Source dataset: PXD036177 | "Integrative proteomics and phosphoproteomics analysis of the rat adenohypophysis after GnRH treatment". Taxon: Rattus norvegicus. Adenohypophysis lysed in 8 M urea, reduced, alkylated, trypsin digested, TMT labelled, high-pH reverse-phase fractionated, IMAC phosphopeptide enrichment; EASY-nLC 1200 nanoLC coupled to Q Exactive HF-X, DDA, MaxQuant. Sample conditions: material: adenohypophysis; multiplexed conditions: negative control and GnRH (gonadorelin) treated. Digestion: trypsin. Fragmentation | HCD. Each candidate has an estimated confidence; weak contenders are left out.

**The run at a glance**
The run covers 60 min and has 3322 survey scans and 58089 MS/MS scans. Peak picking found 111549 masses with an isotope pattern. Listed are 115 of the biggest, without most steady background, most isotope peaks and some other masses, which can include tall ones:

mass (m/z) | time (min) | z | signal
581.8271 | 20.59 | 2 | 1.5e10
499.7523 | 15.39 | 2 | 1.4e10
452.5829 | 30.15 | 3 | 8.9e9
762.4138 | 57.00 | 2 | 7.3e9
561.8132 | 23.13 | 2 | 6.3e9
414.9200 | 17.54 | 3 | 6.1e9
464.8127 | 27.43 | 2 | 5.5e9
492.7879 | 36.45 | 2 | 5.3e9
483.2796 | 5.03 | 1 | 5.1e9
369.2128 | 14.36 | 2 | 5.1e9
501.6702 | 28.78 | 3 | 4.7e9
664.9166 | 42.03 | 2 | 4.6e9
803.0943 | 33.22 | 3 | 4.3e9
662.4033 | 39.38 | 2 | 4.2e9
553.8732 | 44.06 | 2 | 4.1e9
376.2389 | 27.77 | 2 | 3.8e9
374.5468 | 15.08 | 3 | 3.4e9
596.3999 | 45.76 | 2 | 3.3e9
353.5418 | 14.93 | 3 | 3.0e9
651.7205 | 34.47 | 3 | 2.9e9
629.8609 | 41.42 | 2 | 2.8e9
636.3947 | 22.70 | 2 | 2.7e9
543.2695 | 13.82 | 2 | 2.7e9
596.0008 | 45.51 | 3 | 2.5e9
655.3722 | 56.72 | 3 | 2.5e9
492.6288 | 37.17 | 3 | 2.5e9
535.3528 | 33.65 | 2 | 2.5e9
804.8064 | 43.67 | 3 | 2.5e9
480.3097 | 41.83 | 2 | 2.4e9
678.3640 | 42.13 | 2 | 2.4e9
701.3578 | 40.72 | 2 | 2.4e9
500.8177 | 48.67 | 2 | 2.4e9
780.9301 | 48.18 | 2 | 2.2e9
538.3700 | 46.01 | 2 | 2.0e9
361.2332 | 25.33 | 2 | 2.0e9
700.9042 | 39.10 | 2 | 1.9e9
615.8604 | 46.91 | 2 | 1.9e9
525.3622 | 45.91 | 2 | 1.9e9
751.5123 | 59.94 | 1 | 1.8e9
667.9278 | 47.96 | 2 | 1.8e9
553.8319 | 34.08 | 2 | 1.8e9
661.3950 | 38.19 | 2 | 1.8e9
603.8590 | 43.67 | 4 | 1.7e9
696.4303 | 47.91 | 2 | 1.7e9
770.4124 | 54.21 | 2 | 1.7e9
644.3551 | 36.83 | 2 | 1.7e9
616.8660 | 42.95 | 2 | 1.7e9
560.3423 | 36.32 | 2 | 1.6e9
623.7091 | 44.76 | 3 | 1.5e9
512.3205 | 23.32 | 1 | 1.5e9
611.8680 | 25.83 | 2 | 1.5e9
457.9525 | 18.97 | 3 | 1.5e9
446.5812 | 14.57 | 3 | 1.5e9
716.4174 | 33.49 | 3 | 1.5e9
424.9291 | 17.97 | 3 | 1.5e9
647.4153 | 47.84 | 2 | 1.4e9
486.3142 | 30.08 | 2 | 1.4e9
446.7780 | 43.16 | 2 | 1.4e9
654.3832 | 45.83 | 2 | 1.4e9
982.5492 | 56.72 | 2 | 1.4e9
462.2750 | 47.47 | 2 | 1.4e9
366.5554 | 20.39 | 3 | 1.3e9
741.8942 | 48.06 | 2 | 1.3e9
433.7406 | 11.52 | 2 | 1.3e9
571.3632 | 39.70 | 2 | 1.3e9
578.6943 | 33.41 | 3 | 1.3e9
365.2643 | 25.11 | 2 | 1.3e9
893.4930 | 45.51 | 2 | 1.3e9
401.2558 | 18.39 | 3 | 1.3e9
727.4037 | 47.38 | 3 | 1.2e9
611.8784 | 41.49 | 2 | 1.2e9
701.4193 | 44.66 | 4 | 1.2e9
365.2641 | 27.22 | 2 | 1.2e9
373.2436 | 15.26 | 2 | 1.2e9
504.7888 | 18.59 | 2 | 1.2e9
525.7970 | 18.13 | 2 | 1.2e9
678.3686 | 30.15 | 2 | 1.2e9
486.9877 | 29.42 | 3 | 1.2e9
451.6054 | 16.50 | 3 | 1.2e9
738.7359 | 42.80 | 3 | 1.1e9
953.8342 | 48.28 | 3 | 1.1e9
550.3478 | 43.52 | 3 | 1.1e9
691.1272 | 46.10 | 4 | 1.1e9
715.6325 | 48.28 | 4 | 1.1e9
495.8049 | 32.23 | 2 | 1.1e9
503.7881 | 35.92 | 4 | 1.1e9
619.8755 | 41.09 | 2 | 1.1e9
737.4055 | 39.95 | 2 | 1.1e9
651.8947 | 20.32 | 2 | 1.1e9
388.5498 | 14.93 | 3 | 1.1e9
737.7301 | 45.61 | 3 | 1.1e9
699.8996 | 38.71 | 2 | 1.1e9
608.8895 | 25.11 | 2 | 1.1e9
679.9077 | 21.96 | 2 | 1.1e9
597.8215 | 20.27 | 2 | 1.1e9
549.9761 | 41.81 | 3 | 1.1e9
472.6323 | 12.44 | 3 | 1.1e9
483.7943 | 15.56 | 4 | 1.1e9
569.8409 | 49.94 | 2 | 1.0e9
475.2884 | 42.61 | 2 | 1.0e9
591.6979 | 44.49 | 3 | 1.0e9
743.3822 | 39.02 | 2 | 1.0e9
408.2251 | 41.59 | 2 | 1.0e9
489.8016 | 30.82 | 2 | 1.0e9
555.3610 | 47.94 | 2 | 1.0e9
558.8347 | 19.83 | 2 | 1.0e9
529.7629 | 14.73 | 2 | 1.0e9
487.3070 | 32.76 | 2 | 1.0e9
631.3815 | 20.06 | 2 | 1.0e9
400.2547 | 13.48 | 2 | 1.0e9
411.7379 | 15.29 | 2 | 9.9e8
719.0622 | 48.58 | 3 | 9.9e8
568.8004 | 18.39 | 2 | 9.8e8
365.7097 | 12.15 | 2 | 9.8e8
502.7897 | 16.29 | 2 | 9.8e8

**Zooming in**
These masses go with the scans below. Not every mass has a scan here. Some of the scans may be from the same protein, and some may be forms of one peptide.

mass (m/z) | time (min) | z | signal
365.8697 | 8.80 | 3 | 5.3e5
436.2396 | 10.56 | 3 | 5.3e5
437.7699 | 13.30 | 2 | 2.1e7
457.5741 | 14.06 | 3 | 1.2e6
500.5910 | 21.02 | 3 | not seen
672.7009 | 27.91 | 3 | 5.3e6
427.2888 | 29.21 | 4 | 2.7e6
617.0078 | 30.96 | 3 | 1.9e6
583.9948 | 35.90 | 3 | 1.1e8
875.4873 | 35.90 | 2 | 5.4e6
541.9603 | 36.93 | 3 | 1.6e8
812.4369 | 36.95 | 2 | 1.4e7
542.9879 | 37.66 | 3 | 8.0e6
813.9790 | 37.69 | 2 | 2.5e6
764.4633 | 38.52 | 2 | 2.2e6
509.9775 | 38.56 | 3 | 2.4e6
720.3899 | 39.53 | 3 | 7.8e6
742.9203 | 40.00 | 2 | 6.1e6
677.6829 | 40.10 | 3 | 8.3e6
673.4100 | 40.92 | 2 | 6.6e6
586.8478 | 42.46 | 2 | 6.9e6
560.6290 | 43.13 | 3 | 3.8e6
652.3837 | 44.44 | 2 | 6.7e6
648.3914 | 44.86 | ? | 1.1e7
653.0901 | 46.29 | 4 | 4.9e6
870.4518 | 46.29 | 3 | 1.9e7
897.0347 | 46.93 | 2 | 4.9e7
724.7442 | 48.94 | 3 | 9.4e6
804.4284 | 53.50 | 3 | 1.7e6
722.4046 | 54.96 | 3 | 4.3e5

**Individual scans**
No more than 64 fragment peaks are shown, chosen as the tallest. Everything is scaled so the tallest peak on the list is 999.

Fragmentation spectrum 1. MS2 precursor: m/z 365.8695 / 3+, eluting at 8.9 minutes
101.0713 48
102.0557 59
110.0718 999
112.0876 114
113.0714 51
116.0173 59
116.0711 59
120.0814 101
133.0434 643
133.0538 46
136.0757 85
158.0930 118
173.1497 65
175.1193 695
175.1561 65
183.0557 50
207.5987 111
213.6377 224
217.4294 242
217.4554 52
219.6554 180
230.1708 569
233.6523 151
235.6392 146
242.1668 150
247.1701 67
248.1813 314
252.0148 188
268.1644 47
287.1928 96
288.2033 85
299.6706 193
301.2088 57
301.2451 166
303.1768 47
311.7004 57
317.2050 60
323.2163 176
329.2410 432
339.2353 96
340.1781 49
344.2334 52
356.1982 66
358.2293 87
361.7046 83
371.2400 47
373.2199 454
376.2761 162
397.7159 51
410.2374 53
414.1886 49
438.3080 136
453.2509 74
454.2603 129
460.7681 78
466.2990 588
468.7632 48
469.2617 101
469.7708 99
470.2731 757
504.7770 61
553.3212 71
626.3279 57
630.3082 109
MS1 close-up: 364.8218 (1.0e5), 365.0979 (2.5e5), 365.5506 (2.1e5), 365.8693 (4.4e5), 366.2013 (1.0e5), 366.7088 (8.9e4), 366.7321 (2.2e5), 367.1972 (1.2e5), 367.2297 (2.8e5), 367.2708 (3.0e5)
Sequences that fit:
#1 [TMT6plex]-VHC[Carbamidomethyl]PPTR (confidence 98%)
From: SNF2 histone linker PHD RING helicase (Shprh, A0A8I6A1C4)
Explained peaks: 175.1193: y1, 373.2199: y3, 470.2731: y4, 235.6392: y4 2+, 630.3082: y5, 329.2410: b1, 466.2990: b2, 233.6523: b2 2+, 626.3279: b3, 158.0930: y1-NH3, 356.1982: y3-NH3, 453.2509: y4-NH3, 301.2451: a1, 438.3080: a2, 110.0718: Imm-H, 112.0876: Imm-R-NH3, 133.0434: Imm-C(cam), 230.1708: whole tag

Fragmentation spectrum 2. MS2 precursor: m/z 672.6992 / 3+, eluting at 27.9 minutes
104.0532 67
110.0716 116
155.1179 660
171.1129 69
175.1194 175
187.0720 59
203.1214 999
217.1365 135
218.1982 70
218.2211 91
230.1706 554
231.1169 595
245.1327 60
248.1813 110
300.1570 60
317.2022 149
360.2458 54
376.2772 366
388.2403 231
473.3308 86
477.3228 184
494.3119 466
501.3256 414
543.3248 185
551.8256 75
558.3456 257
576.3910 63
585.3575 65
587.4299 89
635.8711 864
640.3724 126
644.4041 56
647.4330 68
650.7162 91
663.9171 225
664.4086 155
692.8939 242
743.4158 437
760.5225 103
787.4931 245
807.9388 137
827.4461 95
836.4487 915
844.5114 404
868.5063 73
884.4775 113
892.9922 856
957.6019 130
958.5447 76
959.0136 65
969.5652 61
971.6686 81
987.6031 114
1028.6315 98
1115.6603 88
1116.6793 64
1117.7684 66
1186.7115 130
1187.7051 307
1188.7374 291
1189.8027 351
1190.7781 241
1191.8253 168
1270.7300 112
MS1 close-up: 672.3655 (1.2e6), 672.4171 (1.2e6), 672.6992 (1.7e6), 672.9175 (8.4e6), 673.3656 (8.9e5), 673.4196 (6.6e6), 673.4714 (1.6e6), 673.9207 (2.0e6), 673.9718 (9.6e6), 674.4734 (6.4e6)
Sequences that fit: unidentified
Some peaks fit a peptide that may have been co-isolated: [TMT6plex]-SALGPNVTK[TMT6plex] (2+), giving 376.2772: y1, 388.2403: b2, 477.3228: y2, 501.3256: b3, 558.3456: b4, 576.3910: y3, 787.4931: y5, 844.5114: y6, 868.5063: b7, 1028.6315: y8

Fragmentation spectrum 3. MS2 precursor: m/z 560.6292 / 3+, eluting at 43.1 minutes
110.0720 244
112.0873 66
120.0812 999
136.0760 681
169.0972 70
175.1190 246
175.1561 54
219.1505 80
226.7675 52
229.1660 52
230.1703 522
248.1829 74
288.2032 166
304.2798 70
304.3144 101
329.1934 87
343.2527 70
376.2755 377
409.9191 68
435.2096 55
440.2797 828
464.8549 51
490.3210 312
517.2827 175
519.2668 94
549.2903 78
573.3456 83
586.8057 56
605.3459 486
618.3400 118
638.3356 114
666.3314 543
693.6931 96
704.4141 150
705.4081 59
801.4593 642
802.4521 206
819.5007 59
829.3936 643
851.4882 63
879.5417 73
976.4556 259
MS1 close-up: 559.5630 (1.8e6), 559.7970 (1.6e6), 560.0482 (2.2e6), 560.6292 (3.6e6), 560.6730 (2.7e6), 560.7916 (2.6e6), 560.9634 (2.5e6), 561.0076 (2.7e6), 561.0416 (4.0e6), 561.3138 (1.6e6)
Sequences that fit:
#1 [TMT6plex]-SDSFYFVDNK[TMT6plex] (confidence 99%)
From: Similar to Unc-119 protein homolog (Retinal protein 4) (RRG4) (Predicted), isoform CRA_a (Unc119b, A6J1W7)
Explained peaks: 376.2755: y1, 490.3210: y2, 605.3459: y3, 704.4141: y4, 851.4882: y5, 519.2668: b3, 666.3314: b4, 829.3936: b5, 976.4556: b6, 638.3356: a4, 120.0812: Imm-F, 136.0760: Imm-Y, 230.1703: whole tag

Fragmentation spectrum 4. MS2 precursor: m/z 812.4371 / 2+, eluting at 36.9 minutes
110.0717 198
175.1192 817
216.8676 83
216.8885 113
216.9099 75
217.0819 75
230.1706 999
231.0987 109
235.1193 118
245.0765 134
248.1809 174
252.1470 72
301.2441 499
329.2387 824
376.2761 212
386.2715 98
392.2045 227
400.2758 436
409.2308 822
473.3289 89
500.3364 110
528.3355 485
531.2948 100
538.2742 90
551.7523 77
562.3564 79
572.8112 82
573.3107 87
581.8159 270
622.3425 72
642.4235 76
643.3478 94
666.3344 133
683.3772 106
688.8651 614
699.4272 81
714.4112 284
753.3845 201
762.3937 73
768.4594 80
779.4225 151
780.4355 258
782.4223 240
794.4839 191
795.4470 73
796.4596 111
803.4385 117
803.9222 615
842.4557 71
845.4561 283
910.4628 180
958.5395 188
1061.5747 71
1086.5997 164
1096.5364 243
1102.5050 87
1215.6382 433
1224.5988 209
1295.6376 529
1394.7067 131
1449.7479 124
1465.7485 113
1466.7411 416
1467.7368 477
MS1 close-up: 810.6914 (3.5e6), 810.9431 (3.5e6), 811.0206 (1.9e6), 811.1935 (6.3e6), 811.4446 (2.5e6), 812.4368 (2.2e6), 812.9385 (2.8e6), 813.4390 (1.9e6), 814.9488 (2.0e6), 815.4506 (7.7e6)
Sequences that fit:
#1 [TMT6plex]-VAQWMIQEPHR (confidence 99%)
From: Adenosine kinase (Adk, Q64640)
Explained peaks: 175.1192: y1, 409.2308: y3, 538.2742: y4, 666.3344: y5, 779.4225: y6, 910.4628: y7, 1096.5364: y8, 1224.5988: y9, 1295.6376: y10, 329.2387: b1, 400.2758: b2, 528.3355: b3, 714.4112: b4, 845.4561: b5, 958.5395: b6, 1086.5997: b7, 1215.6382: b8, 1449.7479: b10, 392.2045: y3-NH3, 762.3937: y6-NH3, 301.2441: a1, 500.3364: a3, 803.4385: prec-H2O 2+, 803.9222: prec-NH3 2+, 235.1193: PH internal, 110.0717: Imm-H, 230.1706: whole tag

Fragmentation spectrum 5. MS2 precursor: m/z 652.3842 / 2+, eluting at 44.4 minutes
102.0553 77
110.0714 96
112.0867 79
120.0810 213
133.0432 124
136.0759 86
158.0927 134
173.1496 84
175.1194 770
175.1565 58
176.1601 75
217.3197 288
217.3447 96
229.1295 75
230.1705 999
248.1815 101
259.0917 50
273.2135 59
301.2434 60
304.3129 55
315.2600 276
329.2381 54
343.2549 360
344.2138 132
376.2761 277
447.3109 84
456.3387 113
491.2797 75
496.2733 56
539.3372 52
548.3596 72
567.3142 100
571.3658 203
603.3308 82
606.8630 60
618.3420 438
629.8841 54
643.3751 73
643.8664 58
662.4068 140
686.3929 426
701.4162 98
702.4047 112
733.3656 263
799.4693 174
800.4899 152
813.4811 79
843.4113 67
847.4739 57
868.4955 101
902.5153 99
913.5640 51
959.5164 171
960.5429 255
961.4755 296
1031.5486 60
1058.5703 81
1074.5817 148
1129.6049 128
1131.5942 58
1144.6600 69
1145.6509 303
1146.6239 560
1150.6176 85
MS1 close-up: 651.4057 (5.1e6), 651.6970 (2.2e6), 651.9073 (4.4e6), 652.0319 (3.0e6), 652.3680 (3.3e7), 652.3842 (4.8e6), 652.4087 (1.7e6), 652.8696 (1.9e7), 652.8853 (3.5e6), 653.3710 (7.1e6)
Sequences that fit:
#1 [TMT6plex]-NFPLVISER (confidence 99%)
From: G protein-coupled receptor kinase (rCG_21634, A6J244)
Explained peaks: 175.1194: y1, 813.4811: y7, 960.5429: y8, 344.2138: b1, 491.2797: b2, 701.4162: b4, 800.4899: b5, 913.5640: b6, 158.0927: y1-NH3, 643.3751: prec-H2O 2+, 643.8664: prec-NH3 2+, 102.0553: Imm-E, 112.0867: Imm-R-NH3, 120.0810: Imm-F, 230.1705: whole tag

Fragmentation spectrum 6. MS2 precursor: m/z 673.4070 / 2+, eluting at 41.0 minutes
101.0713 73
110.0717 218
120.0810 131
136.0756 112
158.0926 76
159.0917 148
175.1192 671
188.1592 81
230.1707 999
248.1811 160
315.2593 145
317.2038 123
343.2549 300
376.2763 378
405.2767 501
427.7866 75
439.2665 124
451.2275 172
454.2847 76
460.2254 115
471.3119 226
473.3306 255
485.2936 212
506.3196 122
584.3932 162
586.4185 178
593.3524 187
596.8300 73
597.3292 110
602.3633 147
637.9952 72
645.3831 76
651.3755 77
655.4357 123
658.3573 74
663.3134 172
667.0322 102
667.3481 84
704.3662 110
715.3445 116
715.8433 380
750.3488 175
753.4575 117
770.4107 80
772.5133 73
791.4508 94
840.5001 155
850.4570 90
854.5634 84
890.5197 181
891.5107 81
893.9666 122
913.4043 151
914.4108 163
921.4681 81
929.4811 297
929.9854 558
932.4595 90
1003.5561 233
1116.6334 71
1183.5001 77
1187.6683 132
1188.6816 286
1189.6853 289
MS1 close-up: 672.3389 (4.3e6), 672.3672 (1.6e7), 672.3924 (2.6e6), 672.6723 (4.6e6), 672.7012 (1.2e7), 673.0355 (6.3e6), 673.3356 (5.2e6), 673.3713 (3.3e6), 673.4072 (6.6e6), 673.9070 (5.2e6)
Sequences that fit:
#1 [TMT6plex]-LYSPTVPLAR (confidence 99%)
From: Ribosomal oxygenase 2 (Riox2, Q8CFC1)
Explained peaks: 175.1192: y1, 753.4575: y7, 840.5001: y8, 1003.5561: y9, 343.2549: b1, 506.3196: b2, 593.3524: b3, 791.4508: b5, 890.5197: b6, 158.0926: y1-NH3, 439.2665: y4-NH3, 315.2593: a1, 136.0756: Imm-Y, 230.1707: whole tag

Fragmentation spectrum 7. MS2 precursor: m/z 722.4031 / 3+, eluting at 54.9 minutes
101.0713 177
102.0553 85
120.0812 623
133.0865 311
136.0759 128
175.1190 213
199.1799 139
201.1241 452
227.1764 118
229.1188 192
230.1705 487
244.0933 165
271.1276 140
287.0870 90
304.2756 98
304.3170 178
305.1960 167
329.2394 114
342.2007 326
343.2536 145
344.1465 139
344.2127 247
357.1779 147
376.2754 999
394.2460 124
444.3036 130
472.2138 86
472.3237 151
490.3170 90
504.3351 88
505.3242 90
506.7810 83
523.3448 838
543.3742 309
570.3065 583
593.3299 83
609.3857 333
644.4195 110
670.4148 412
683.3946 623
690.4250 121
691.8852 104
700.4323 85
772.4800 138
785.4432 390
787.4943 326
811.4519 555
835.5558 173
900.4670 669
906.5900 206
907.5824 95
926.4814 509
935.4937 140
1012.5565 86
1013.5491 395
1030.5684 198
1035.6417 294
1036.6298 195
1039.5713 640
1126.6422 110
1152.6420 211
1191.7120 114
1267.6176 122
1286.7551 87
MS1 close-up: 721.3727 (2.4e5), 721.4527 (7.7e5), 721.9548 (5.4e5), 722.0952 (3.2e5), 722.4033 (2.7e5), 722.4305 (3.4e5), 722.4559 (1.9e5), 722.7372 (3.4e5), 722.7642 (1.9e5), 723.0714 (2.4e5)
Sequences that fit:
#1 [TMT6plex]-NPELQN[Deamidated]LLLDDFFK[TMT6plex] (confidence 99%)
From: 6-phosphogluconate dehydrogenase, decarboxylating (Pgd, P85968)
Explained peaks: 376.2754: y1, 523.3448: y2, 670.4148: y3, 785.4432: y4, 900.4670: y5, 1013.5491: y6, 1126.6422: y7, 344.2127: b1, 570.3065: b3, 683.3946: b4, 811.4519: b5, 926.4814: b6, 1039.5713: b7, 1152.6420: b8, 199.1799: LL-CO internal, 201.1241: N[Deamidated]L-CO internal, 227.1764: LL internal, 229.1188: N[Deamidated]L internal, 244.0933: QN[Deamidated] internal, 342.2007: N[Deamidated]LL internal, 344.1465: LDD internal, 357.1779: LQN[Deamidated] internal, 101.0713: Imm-Q, 102.0553: Imm-E, 120.0812: Imm-F, 230.1705: whole tag

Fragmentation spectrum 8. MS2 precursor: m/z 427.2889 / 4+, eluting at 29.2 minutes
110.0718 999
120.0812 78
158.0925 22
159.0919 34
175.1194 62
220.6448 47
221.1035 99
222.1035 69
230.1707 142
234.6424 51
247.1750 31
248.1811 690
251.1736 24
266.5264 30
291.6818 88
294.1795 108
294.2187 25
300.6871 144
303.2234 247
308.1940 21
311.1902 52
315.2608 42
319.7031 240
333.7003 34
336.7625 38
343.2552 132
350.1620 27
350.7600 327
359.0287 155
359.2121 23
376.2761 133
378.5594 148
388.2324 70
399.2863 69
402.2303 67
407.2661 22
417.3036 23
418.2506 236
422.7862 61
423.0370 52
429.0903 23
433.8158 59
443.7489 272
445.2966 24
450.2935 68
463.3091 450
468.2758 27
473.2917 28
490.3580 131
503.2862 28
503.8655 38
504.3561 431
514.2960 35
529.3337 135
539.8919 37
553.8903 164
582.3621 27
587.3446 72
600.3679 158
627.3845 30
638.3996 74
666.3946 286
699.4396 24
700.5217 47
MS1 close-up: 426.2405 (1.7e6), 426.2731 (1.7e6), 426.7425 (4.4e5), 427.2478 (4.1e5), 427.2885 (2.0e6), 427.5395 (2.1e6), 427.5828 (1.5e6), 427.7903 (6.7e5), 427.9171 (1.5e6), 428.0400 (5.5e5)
Sequences that fit:
#1 [TMT6plex]-K[TMT6plex]IPPLVHSK[TMT6plex] (confidence 99%)
From: Centrosomal protein 170 (Cep170, A0A0G2K315)
Explained peaks: 376.2761: y1, 463.3091: y2, 600.3679: y3, 300.6871: y3 2+, 699.4396: y4, 294.2187: b1 2+, 700.5217: b2, 350.7600: b2 2+, 399.2863: b3 2+, 504.3561: b5 2+, 553.8903: b6 2+, 445.2966: y2-H2O, 582.3621: y3-H2O, 291.6818: y3-H2O 2+, 422.7862: prec-H2O 4+, 423.0370: prec-NH3 4+, 407.2661: PPLV internal, 110.0718: Imm-H, 230.1707: whole tag

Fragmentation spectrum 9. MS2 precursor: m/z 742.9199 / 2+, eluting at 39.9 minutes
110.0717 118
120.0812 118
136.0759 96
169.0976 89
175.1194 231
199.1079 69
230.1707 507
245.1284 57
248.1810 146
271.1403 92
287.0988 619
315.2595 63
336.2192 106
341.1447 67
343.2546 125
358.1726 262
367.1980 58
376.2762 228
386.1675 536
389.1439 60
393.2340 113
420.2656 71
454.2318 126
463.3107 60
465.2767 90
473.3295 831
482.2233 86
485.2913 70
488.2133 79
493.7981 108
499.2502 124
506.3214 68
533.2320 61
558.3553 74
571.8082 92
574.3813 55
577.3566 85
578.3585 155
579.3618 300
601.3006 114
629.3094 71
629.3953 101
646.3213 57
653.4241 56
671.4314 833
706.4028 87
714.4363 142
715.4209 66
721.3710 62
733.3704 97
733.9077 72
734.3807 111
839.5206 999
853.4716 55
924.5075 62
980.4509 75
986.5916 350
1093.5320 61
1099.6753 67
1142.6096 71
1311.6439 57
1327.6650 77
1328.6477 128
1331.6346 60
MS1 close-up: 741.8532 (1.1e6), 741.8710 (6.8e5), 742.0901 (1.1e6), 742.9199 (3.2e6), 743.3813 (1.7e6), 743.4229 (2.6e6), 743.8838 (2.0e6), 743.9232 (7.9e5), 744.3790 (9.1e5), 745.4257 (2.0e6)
Sequences that fit:
#1 DGNVIFPAPTPK[TMT6plex] (confidence 99%)
From: proton-translocating NAD(P)(+) transhydrogenase (Nnt, A0A8I6A0P0)
Explained peaks: 376.2762: y1, 473.3295: y2, 574.3813: y3, 671.4314: y4, 839.5206: y6, 420.2656: y6 2+, 986.5916: y7, 493.7981: y7 2+, 1099.6753: y8, 287.0988: b3, 386.1675: b4, 499.2502: b5, 646.3213: b6, 653.4241: y4-H2O, 482.2233: b5-NH3, 358.1726: a4, 169.0976: PA internal, 199.1079: PT internal, 245.1284: FP internal, 271.1403: GNV internal, 367.1980: PAPT internal, 120.0812: Imm-F, 230.1707: whole tag

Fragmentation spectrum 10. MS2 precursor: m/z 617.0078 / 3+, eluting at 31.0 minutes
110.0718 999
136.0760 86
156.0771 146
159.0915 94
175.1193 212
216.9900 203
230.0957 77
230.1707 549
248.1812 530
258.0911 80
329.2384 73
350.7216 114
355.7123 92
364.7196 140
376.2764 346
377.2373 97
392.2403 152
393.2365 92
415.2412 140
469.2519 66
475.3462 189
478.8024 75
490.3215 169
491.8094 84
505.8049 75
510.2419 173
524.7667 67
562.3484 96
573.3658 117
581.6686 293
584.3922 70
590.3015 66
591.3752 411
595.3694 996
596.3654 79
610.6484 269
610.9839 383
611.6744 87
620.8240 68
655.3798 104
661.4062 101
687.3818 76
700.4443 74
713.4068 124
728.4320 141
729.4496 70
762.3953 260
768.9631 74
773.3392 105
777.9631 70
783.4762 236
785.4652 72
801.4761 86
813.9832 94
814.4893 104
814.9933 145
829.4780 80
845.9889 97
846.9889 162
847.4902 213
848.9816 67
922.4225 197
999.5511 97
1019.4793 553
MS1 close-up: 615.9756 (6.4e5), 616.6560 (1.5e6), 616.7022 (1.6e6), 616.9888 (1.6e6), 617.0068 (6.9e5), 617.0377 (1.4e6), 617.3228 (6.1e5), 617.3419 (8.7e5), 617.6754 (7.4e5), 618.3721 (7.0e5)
Sequences that fit:
#1 [TMT6plex]-VPTEGHSEPTLLPSR (confidence 55%)
#2 none of these (confidence 45%)
From: Similar to forkhead protein AFXH (Predicted) (Foxo4, A6IQA5), if the peptide is right
Explained peaks: 175.1193: y1, 783.4762: y7, 392.2403: y7 2+, 999.5511: y9, 329.2384: b1, 713.4068: b5, 469.2519: b7 2+, 524.7667: b8-H2O 2+, 110.0718: Imm-H, 230.1707: whole tag
Probable second peptide in the scan: [TMT6plex]-FITHTPC[Carbamidomethyl]TAC[Carbamidomethyl]AAIR (3+), giving 490.3215: b2, 591.3752: b3, 728.4320: b4, 762.3953: y7, 829.4780: b5, 922.4225: y8, 1019.4793: y9

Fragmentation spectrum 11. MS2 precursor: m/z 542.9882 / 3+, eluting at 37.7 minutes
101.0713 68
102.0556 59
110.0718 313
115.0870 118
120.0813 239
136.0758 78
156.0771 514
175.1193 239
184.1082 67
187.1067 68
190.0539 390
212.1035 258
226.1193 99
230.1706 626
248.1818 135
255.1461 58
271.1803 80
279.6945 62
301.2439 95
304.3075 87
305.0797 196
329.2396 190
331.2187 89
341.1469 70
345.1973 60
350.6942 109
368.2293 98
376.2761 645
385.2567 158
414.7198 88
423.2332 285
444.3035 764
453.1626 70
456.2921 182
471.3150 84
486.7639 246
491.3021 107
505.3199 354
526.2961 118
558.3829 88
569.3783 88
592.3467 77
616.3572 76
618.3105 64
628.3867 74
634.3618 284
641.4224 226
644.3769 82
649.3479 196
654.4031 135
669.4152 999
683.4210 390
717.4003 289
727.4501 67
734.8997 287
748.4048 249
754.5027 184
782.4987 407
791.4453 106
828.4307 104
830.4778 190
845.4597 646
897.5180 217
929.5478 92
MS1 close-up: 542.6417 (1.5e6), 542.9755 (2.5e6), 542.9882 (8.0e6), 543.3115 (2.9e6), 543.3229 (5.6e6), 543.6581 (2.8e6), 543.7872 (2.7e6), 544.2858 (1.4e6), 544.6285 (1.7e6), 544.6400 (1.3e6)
Sequences that fit:
#1 [TMT6plex]-TLPQLPNEEK[TMT6plex] (confidence 99%)
From: Centrosomal protein 170 (Cep170, A0A0G2K315)
Explained peaks: 376.2761: y1, 505.3199: y2, 634.3618: y3, 748.4048: y4, 845.4597: y5, 423.2332: y5 2+, 331.2187: b1, 444.3035: b2, 669.4152: b4, 782.4987: b5, 616.3572: y3-H2O, 828.4307: y5-NH3, 414.7198: y5-NH3 2+, 641.4224: a4, 754.5027: a5, 341.1469: PNE internal, 101.0713: Imm-Q, 102.0556: Imm-E, 230.1706: whole tag

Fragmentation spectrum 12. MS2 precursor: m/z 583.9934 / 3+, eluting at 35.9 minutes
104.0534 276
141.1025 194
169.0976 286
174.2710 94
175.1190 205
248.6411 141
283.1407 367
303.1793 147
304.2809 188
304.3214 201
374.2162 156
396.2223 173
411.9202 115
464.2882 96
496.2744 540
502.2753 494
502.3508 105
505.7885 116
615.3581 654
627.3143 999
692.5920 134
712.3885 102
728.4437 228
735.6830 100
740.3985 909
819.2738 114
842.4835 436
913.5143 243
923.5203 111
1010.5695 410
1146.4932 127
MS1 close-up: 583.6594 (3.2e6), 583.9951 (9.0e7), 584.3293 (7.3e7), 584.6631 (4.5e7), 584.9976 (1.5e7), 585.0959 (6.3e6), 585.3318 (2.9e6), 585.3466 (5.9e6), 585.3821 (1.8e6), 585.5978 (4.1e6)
Sequences that fit:
#1 [TMT6plex]-HEMLPANLIQAQR (confidence 99%)
From: 6-phosphogluconate dehydrogenase, decarboxylating (Pgd, P85968)
Explained peaks: 175.1190: y1, 303.1793: y2, 374.2162: y3, 502.2753: y4, 615.3581: y5, 728.4437: y6, 842.4835: y7, 913.5143: y8, 1010.5695: y9, 505.7885: y9 2+, 496.2744: b2, 248.6411: b2 2+, 627.3143: b3, 740.3985: b4, 141.1025: PA-CO internal, 169.0976: PA internal, 283.1407: PAN internal, 396.2223: LPAN internal, 104.0534: Imm-M

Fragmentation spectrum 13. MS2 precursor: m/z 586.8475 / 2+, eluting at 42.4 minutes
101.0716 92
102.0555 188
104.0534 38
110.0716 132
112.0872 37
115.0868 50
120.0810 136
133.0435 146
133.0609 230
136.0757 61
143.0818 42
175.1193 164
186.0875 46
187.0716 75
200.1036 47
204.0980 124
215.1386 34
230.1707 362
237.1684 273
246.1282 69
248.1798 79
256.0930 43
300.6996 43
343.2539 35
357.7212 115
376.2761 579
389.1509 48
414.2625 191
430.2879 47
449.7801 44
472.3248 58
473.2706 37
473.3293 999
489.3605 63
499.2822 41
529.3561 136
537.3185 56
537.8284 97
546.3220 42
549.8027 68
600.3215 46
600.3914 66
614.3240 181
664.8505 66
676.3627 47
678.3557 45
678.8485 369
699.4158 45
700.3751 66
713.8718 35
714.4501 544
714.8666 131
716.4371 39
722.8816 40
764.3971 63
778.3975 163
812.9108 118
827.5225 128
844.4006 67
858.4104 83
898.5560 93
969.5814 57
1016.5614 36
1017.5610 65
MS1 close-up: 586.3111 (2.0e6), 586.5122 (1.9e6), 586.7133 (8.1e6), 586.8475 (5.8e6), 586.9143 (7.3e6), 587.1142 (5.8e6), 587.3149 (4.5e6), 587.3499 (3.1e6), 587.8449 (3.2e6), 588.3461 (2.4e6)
Sequences that fit:
#1 [TMT6plex]-SLVANLAAAN (confidence 90%)
From: Adenosine kinase (Adk, Q64640)
Explained peaks: 133.0609: y1, 204.0980: y2, 430.2879: b2, 529.3561: b3, 600.3914: b4, 827.5225: b6, 898.5560: b7, 186.0875: y2-H2O, 187.0716: y2-NH3, 230.1707: whole tag

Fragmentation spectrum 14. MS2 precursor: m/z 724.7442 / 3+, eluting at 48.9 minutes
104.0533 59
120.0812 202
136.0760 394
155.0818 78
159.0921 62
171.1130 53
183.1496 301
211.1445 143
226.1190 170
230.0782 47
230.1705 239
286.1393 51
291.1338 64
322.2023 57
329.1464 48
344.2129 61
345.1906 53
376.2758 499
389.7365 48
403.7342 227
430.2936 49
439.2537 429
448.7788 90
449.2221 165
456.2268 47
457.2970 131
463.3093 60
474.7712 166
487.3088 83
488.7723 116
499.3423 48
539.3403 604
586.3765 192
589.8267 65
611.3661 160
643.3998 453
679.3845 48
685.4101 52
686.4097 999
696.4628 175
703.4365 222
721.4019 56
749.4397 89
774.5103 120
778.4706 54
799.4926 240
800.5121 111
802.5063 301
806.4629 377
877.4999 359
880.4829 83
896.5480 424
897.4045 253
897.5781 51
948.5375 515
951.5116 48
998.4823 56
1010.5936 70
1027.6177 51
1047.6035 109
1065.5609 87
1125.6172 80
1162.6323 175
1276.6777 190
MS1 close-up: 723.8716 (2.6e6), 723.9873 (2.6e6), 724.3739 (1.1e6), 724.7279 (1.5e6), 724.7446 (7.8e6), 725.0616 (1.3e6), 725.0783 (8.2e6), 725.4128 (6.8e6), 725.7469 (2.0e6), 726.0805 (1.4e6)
Sequences that fit:
#1 [TMT6plex]-SLGVGYAAVDNPIFYK[TMT6plex] (confidence 99%)
From: proton-translocating NAD(P)(+) transhydrogenase (Nnt, A0A8I6A0P0)
Explained peaks: 376.2758: y1, 539.3403: y2, 686.4097: y3, 799.4926: y4, 896.5480: y5, 448.7788: y5 2+, 1010.5936: y6, 1125.6172: y7, 487.3088: b3, 586.3765: b4, 643.3998: b5, 806.4629: b6, 877.4999: b7, 948.5375: b8, 1047.6035: b9, 1162.6323: b10, 1276.6777: b11, 778.4706: a6, 171.1130: LG internal, 183.1496: PI-CO internal, 211.1445: PI internal, 230.0782: DN internal, 286.1393: AVD internal, 329.1464: VDN internal, 120.0812: Imm-F, 136.0760: Imm-Y, 230.1705: whole tag

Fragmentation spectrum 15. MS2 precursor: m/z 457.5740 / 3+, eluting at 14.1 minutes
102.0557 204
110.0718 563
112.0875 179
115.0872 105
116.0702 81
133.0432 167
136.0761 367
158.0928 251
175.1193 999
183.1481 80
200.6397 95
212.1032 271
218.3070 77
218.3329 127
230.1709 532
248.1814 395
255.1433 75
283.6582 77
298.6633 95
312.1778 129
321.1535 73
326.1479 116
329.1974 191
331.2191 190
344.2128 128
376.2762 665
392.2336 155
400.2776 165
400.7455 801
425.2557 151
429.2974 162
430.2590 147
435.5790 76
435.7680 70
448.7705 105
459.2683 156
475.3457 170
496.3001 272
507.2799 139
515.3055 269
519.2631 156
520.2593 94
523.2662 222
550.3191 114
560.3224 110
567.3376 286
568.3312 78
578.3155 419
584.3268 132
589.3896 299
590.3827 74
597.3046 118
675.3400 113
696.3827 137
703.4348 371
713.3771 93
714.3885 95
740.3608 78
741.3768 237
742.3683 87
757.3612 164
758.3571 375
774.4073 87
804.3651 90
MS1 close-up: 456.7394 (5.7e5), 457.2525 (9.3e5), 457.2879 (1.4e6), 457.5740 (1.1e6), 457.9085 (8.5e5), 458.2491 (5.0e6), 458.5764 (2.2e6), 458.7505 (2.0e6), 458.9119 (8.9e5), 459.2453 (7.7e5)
Sequences that fit:
#1 [TMT6plex]-TPSC[Carbamidomethyl]EAALHR (confidence 99%)
From: Voltage-dependent T-type calcium channel subunit alpha-1H (Cacna1h, Q9EQ60)
Explained peaks: 175.1193: y1, 312.1778: y2, 425.2557: y3, 496.3001: y4, 567.3376: y5, 696.3827: y6, 331.2191: b1, 515.3055: b3, 675.3400: b4, 804.3651: b5, 158.0928: y1-NH3, 550.3191: y5-NH3, 400.2776: a2, 102.0557: Imm-E, 110.0718: Imm-H, 112.0875: Imm-R-NH3, 133.0432: Imm-C(cam), 230.1709: whole tag

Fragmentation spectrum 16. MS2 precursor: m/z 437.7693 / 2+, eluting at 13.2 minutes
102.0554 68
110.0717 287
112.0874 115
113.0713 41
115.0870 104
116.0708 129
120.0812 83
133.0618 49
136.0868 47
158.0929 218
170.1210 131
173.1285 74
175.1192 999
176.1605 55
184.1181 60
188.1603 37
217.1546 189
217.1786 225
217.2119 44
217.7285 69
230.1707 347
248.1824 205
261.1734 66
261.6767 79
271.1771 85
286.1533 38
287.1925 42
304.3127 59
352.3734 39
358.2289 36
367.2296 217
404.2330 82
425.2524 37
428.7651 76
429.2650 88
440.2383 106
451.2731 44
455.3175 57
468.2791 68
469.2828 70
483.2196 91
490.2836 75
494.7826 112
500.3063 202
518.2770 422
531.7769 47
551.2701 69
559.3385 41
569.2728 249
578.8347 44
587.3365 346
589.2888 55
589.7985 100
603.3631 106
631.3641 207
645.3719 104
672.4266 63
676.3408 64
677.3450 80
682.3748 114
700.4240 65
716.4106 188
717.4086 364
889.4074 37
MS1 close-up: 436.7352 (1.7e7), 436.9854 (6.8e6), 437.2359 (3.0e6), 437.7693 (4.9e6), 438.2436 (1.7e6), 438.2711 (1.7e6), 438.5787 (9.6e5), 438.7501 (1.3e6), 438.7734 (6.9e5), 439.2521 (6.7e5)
Sequences that fit:
#1 [TMT6plex]-GAAASLR (confidence 85%)
#2 none of these (confidence 15%)
From: Probable E3 ubiquitin-protein ligase IRF2BPL (Irf2bpl, Q5EIC4)
Explained peaks: 175.1192: y1, 287.1925: b1, 358.2289: b2, 429.2650: b3, 500.3063: b4, 587.3365: b5, 700.4240: b6, 158.0929: y1-NH3, 271.1771: y2-NH3, 559.3385: a5, 672.4266: a6, 428.7651: prec-H2O 2+, 112.0874: Imm-R-NH3, 230.1707: whole tag

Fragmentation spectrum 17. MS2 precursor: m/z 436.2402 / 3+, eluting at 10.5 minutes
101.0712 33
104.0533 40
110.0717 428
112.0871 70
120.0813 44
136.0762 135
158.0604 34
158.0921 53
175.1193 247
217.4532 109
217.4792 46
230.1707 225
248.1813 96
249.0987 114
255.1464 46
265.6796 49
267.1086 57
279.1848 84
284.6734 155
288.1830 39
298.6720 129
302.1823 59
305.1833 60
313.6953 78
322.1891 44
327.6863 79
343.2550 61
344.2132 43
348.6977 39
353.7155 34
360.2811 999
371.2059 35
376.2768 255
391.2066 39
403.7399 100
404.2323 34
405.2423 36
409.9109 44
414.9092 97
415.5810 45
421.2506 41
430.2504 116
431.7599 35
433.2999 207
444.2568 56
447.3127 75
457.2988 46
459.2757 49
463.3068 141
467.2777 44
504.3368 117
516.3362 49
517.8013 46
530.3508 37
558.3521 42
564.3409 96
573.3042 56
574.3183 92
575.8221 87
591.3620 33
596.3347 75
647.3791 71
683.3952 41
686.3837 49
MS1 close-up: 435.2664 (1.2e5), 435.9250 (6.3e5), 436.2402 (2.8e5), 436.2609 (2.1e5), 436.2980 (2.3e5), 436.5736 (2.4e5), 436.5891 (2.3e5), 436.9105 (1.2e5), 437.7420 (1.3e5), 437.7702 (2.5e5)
Sequences that fit:
#1 [TMT6plex]-QTHM[Oxidation]MGK[TMT6plex] (confidence 95%)
From: Ribosomal oxygenase 2 (Riox2, Q8CFC1)
Explained peaks: 376.2768: y1, 433.2999: y2, 564.3409: y3, 459.2757: b2, 596.3347: b3, 298.6720: b3 2+, 647.3791: y4-CH4SO, 414.9092: prec-CH4SO 3+, 101.0712: Imm-Q, 104.0533: Imm-M, 110.0717: Imm-H, 230.1707: whole tag

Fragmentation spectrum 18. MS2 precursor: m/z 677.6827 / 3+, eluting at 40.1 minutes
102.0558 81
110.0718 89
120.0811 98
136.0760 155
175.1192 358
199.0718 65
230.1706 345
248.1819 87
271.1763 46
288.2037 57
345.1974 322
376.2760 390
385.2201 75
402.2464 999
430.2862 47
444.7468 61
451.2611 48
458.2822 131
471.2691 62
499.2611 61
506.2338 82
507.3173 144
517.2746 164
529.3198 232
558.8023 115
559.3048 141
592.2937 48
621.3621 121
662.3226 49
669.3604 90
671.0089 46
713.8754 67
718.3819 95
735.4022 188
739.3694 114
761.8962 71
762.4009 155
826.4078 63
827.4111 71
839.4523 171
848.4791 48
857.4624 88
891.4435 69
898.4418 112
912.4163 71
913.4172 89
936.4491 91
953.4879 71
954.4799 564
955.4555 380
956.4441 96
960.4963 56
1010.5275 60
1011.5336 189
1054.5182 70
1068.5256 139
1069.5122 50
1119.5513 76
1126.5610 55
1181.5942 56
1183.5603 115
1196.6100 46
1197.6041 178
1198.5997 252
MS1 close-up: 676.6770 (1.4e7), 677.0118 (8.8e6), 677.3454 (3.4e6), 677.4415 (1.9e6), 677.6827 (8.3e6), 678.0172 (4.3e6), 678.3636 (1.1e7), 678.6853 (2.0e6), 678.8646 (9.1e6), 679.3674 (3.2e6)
Sequences that fit:
#1 [TMT6plex]-M[Oxidation]QSFSEVELNNMK[TMT6plex] (confidence 99%)
From: Dystroglycan 1 (Dag1, F1M8K0)
Explained peaks: 376.2760: y1, 507.3173: y2, 621.3621: y3, 735.4022: y4, 848.4791: y5, 592.2937: b3, 739.3694: b4, 826.4078: b5, 955.4555: b6, 1054.5182: b7, 1183.5603: b8, 718.3819: y4-NH3, 960.4963: y6-NH3, 762.4009: b5-CH4SO, 891.4435: b6-CH4SO, 1119.5513: b8-CH4SO, 102.0558: Imm-E, 120.0811: Imm-F, 230.1706: whole tag

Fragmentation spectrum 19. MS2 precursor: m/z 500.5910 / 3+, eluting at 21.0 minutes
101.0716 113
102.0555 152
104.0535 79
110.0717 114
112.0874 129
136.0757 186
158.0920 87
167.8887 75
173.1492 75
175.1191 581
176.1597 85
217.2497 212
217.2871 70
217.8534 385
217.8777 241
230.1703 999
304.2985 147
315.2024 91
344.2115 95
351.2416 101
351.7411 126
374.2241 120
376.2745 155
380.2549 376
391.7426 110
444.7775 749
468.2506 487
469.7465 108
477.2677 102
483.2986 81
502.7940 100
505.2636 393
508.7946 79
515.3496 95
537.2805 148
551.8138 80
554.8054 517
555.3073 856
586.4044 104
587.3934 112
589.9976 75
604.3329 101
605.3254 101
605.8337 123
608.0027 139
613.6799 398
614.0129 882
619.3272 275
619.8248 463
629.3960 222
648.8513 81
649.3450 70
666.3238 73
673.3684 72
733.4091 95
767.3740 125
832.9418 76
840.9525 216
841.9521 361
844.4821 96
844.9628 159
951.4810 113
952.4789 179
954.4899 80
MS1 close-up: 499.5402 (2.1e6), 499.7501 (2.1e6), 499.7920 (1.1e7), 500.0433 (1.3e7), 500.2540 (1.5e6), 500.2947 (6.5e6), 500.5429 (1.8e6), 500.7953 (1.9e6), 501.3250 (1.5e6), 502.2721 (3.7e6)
Sequences that fit: no peptide assigned

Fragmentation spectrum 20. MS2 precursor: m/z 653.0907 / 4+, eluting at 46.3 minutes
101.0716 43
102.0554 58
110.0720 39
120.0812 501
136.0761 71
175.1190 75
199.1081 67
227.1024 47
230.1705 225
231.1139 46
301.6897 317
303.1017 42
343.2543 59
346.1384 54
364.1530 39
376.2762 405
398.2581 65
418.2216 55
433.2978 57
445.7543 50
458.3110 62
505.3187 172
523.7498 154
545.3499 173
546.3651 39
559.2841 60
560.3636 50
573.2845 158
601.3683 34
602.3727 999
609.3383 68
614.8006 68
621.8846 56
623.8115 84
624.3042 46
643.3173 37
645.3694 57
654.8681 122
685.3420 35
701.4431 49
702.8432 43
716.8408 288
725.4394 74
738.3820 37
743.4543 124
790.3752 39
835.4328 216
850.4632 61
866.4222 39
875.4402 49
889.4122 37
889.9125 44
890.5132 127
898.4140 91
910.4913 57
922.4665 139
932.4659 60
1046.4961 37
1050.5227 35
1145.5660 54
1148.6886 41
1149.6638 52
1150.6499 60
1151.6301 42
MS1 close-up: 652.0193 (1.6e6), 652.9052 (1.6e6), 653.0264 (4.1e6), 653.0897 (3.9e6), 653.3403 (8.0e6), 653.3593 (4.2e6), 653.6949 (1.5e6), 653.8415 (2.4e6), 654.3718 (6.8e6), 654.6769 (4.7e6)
Sequences that fit:
#1 [TMT6plex]-FHM[Oxidation]VDGNVTGEFTDLVPEK[TMT6plex] (confidence 99%)
From: Activator of 90 kDa heat shock protein ATPase homolog 1 (Ahsa1, M0R811)
Explained peaks: 376.2762: y1, 505.3187: y2, 602.3727: y3, 301.6897: y3 2+, 701.4431: y4, 875.4402: b5, 1046.4961: b7, 523.7498: b7 2+, 1145.5660: b8, 573.2845: b8 2+, 623.8115: b9 2+, 716.8408: b11 2+, 790.3752: b12 2+, 898.4140: b14 2+, 643.3173: b3-H2O, 614.8006: b9-H2O 2+, 889.4122: b14-H2O 2+, 199.1081: PE-CO internal, 227.1024: PE internal, 346.1384: FTD-H2O internal, 364.1530: FTD internal, 102.0554: Imm-E, 110.0720: Imm-H, 120.0812: Imm-F, 230.1705: whole tag, 889.9125: b14-H2O 2+ isotope

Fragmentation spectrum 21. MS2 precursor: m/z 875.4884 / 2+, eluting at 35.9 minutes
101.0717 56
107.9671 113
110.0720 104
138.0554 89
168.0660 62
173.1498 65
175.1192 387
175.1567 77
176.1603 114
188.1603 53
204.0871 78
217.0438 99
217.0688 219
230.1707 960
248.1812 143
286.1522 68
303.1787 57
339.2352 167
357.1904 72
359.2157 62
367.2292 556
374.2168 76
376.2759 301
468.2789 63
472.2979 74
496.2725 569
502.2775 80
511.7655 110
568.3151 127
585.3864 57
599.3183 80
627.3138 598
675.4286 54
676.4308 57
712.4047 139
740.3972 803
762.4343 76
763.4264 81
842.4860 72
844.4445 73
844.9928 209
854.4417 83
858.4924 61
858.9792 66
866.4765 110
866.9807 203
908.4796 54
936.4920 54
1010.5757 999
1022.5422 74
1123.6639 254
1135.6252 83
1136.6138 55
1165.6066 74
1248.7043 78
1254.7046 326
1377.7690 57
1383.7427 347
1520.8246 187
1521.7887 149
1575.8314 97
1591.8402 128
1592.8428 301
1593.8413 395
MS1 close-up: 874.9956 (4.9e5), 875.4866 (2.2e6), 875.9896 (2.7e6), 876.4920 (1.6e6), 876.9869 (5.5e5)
The same neutral mass as scan 12, in a different charge state and at about the same time. Recurring here: scan 12's b3, b4, y1, y2, y3, y4, y7 and y9.
Sequences that fit:
#1 [TMT6plex]-HEMLPANLIQAQR (confidence 99%)
From: 6-phosphogluconate dehydrogenase, decarboxylating (Pgd, P85968)
Explained peaks: 175.1192: y1, 303.1787: y2, 374.2168: y3, 502.2775: y4, 842.4860: y7, 1010.5757: y9, 1123.6639: y10, 1254.7046: y11, 1383.7427: y12, 367.2292: b1, 496.2725: b2, 627.3138: b3, 740.3972: b4, 908.4796: b6, 1022.5422: b7, 511.7655: b7 2+, 1135.6252: b8, 568.3151: b8 2+, 1248.7043: b9, 1575.8314: b12, 286.1522: y2-NH3, 357.1904: y3-NH3, 339.2352: a1, 468.2789: a2, 599.3183: a3, 712.4047: a4, 866.4765: prec-H2O 2+, 866.9807: prec-NH3 2+, 101.0717: Imm-Q, 110.0720: Imm-H, 230.1707: whole tag

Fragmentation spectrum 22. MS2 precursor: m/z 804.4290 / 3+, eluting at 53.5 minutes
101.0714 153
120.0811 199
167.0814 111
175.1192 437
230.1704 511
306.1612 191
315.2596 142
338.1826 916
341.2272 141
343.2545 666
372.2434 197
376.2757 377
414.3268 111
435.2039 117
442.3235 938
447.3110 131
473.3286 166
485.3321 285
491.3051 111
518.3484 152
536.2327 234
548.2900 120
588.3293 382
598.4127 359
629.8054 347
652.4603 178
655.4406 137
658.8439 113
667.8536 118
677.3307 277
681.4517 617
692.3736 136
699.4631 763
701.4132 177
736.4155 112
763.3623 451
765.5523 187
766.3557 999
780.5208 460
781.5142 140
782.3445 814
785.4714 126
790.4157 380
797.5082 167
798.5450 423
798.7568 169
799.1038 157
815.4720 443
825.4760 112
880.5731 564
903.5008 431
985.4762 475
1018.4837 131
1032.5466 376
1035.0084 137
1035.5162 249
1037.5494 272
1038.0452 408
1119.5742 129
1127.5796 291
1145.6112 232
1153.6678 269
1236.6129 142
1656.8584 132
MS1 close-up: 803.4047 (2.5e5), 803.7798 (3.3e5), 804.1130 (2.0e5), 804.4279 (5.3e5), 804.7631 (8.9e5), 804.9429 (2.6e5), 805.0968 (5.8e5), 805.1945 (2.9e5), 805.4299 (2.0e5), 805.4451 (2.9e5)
Sequences that fit:
#1 [TMT6plex]-LVPLLDTGDIIIDGGNSEYR with a sodium ion in place of a proton (+21.982 Da); the site is not settled (confidence 40%)
#2 none of these (confidence 60%)
From: 6-phosphogluconate dehydrogenase, decarboxylating (Pgd, P85968), if the peptide is right
Explained peaks: 175.1192: y1, 338.1826: y2, 782.3445: y7, 1236.6129: y11, 766.3557: y14 2+, 985.4762: y18 2+, 1035.0084: y19 2+, 343.2545: b1, 442.3235: b2, 652.4603: b4, 880.5731: b6, 315.2596: a1, 414.3268: a2, 798.7568: prec-NH3 3+, 230.1704: whole tag, 1035.5162: y19 2+ isotope

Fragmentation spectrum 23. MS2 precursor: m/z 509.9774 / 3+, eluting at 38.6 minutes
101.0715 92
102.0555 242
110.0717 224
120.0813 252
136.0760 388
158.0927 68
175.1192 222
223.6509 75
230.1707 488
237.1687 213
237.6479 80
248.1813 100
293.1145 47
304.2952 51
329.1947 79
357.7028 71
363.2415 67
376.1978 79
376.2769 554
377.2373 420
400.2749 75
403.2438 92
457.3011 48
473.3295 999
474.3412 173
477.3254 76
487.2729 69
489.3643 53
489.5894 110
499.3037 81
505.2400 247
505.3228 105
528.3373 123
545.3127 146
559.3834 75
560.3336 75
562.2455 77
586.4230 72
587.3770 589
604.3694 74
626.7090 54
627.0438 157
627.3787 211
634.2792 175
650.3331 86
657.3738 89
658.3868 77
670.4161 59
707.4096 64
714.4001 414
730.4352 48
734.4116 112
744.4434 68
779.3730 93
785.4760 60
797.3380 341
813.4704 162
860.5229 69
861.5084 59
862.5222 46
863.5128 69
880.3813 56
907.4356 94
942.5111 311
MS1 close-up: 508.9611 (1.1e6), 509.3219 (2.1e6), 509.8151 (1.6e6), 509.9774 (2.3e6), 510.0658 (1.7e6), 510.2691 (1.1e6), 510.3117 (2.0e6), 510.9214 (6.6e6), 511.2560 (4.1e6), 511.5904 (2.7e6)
Sequences that fit:
#1 [TMT6plex]-GLQEGVELPK[TMT6plex] (confidence 99%)
From: NFKB inhibitor interacting Ras-like 1 (Nkiras1, A0A8I6APQ3)
Explained peaks: 376.2769: y1, 473.3295: y2, 237.1687: y2 2+, 400.2749: b2, 528.3373: b3, 657.3738: b4, 714.4001: b5, 813.4704: b6, 942.5111: b7, 785.4760: a6, 101.0715: Imm-Q, 102.0555: Imm-E, 230.1707: whole tag
Probable second peptide in the scan: [TMT6plex]-FPLM[Oxidation]YEENSR (3+), giving 175.1192: y1, 376.1978: y3, 505.2400: y4, 587.3770: b3, 634.2792: y5, 734.4116: b4

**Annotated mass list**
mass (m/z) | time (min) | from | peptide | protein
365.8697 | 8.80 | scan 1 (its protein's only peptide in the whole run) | [TMT6plex]-VHC[Carbamidomethyl]PPTR | Shprh (rests on one peptide)
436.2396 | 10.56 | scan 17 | [TMT6plex]-QTHM[Oxidation]MGK[TMT6plex] | Riox2
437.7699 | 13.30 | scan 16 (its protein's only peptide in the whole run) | [TMT6plex]-GAAASLR | Irf2bpl (rests on one peptide)
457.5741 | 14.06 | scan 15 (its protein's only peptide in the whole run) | [TMT6plex]-TPSC[Carbamidomethyl]EAALHR | Cacna1h (rests on one peptide)
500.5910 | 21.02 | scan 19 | unlabelled | -
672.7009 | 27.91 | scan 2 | unlabelled | -
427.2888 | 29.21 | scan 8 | [TMT6plex]-K[TMT6plex]IPPLVHSK[TMT6plex] | Cep170
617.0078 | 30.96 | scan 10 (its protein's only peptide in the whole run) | [TMT6plex]-VPTEGHSEPTLLPSR (uncertain) | Foxo4, if the peptide is right (rests on one peptide)
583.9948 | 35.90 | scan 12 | [TMT6plex]-HEMLPANLIQAQR | Pgd
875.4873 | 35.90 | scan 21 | [TMT6plex]-HEMLPANLIQAQR | Pgd
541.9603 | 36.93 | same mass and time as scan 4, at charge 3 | [TMT6plex]-VAQWMIQEPHR | Adk
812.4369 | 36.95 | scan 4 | [TMT6plex]-VAQWMIQEPHR | Adk
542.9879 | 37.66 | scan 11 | [TMT6plex]-TLPQLPNEEK[TMT6plex] | Cep170
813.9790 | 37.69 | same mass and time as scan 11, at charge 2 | [TMT6plex]-TLPQLPNEEK[TMT6plex] | Cep170
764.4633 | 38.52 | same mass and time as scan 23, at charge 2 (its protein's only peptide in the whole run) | [TMT6plex]-GLQEGVELPK[TMT6plex] | Nkiras1 (rests on one peptide)
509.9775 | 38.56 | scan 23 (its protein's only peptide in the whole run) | [TMT6plex]-GLQEGVELPK[TMT6plex] | Nkiras1 (rests on one peptide)
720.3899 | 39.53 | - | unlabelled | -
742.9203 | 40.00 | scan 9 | DGNVIFPAPTPK[TMT6plex] | Nnt
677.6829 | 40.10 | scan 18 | [TMT6plex]-M[Oxidation]QSFSEVELNNMK[TMT6plex] | Dag1
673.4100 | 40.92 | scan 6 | [TMT6plex]-LYSPTVPLAR | Riox2
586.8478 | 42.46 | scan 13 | [TMT6plex]-SLVANLAAAN | Adk
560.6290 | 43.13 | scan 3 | [TMT6plex]-SDSFYFVDNK[TMT6plex] | Unc119b
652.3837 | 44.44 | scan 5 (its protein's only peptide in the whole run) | [TMT6plex]-NFPLVISER | G protein-coupled receptor kinase (A6J244) (rests on one peptide)
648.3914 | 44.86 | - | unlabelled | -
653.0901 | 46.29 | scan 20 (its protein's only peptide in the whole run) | [TMT6plex]-FHM[Oxidation]VDGNVTGEFTDLVPEK[TMT6plex] | Ahsa1 (rests on one peptide)
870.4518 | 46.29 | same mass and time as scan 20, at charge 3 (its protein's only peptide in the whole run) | [TMT6plex]-FHM[Oxidation]VDGNVTGEFTDLVPEK[TMT6plex] | Ahsa1 (rests on one peptide)
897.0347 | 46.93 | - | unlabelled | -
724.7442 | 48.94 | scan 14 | [TMT6plex]-SLGVGYAAVDNPIFYK[TMT6plex] | Nnt
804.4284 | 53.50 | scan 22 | [TMT6plex]-LVPLLDTGDIIIDGGNSEYR with a sodium ion in place of a proton (+21.982 Da) (unlocalised) (only a guess) | Pgd, if the peptide is right
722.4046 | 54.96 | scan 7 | [TMT6plex]-NPELQN[Deamidated]LLLDDFFK[TMT6plex] | Pgd

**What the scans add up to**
- Scans 4 and 13: 2 peptides of Adenosine kinase (Adk, Q64640). These scans cover residues 88-98 and 149-158 of its 361 residues.
- Scans 6 and 17: 2 peptides of Ribosomal oxygenase 2 (Riox2, Q8CFC1). These scans cover residues 198-207 and 402-408 of its 465 residues.
- Scans 7, 12 and 21: 2 peptides of 6-phosphogluconate dehydrogenase, decarboxylating (Pgd, P85968). These scans cover residues 383-396 and 435-447 of its 483 residues. Scan 22 may belong here too.
- Scans 8 and 11: 2 peptides of Centrosomal protein 170 (Cep170, A0A0G2K315). These scans cover residues 701-710 and 1429-1437 of its 1650 residues.
- Scans 9 and 14: 2 peptides of proton-translocating NAD(P)(+) transhydrogenase (Nnt, A0A8I6A0P0). These scans cover residues 486-497 and 1099-1114 of its 1141 residues.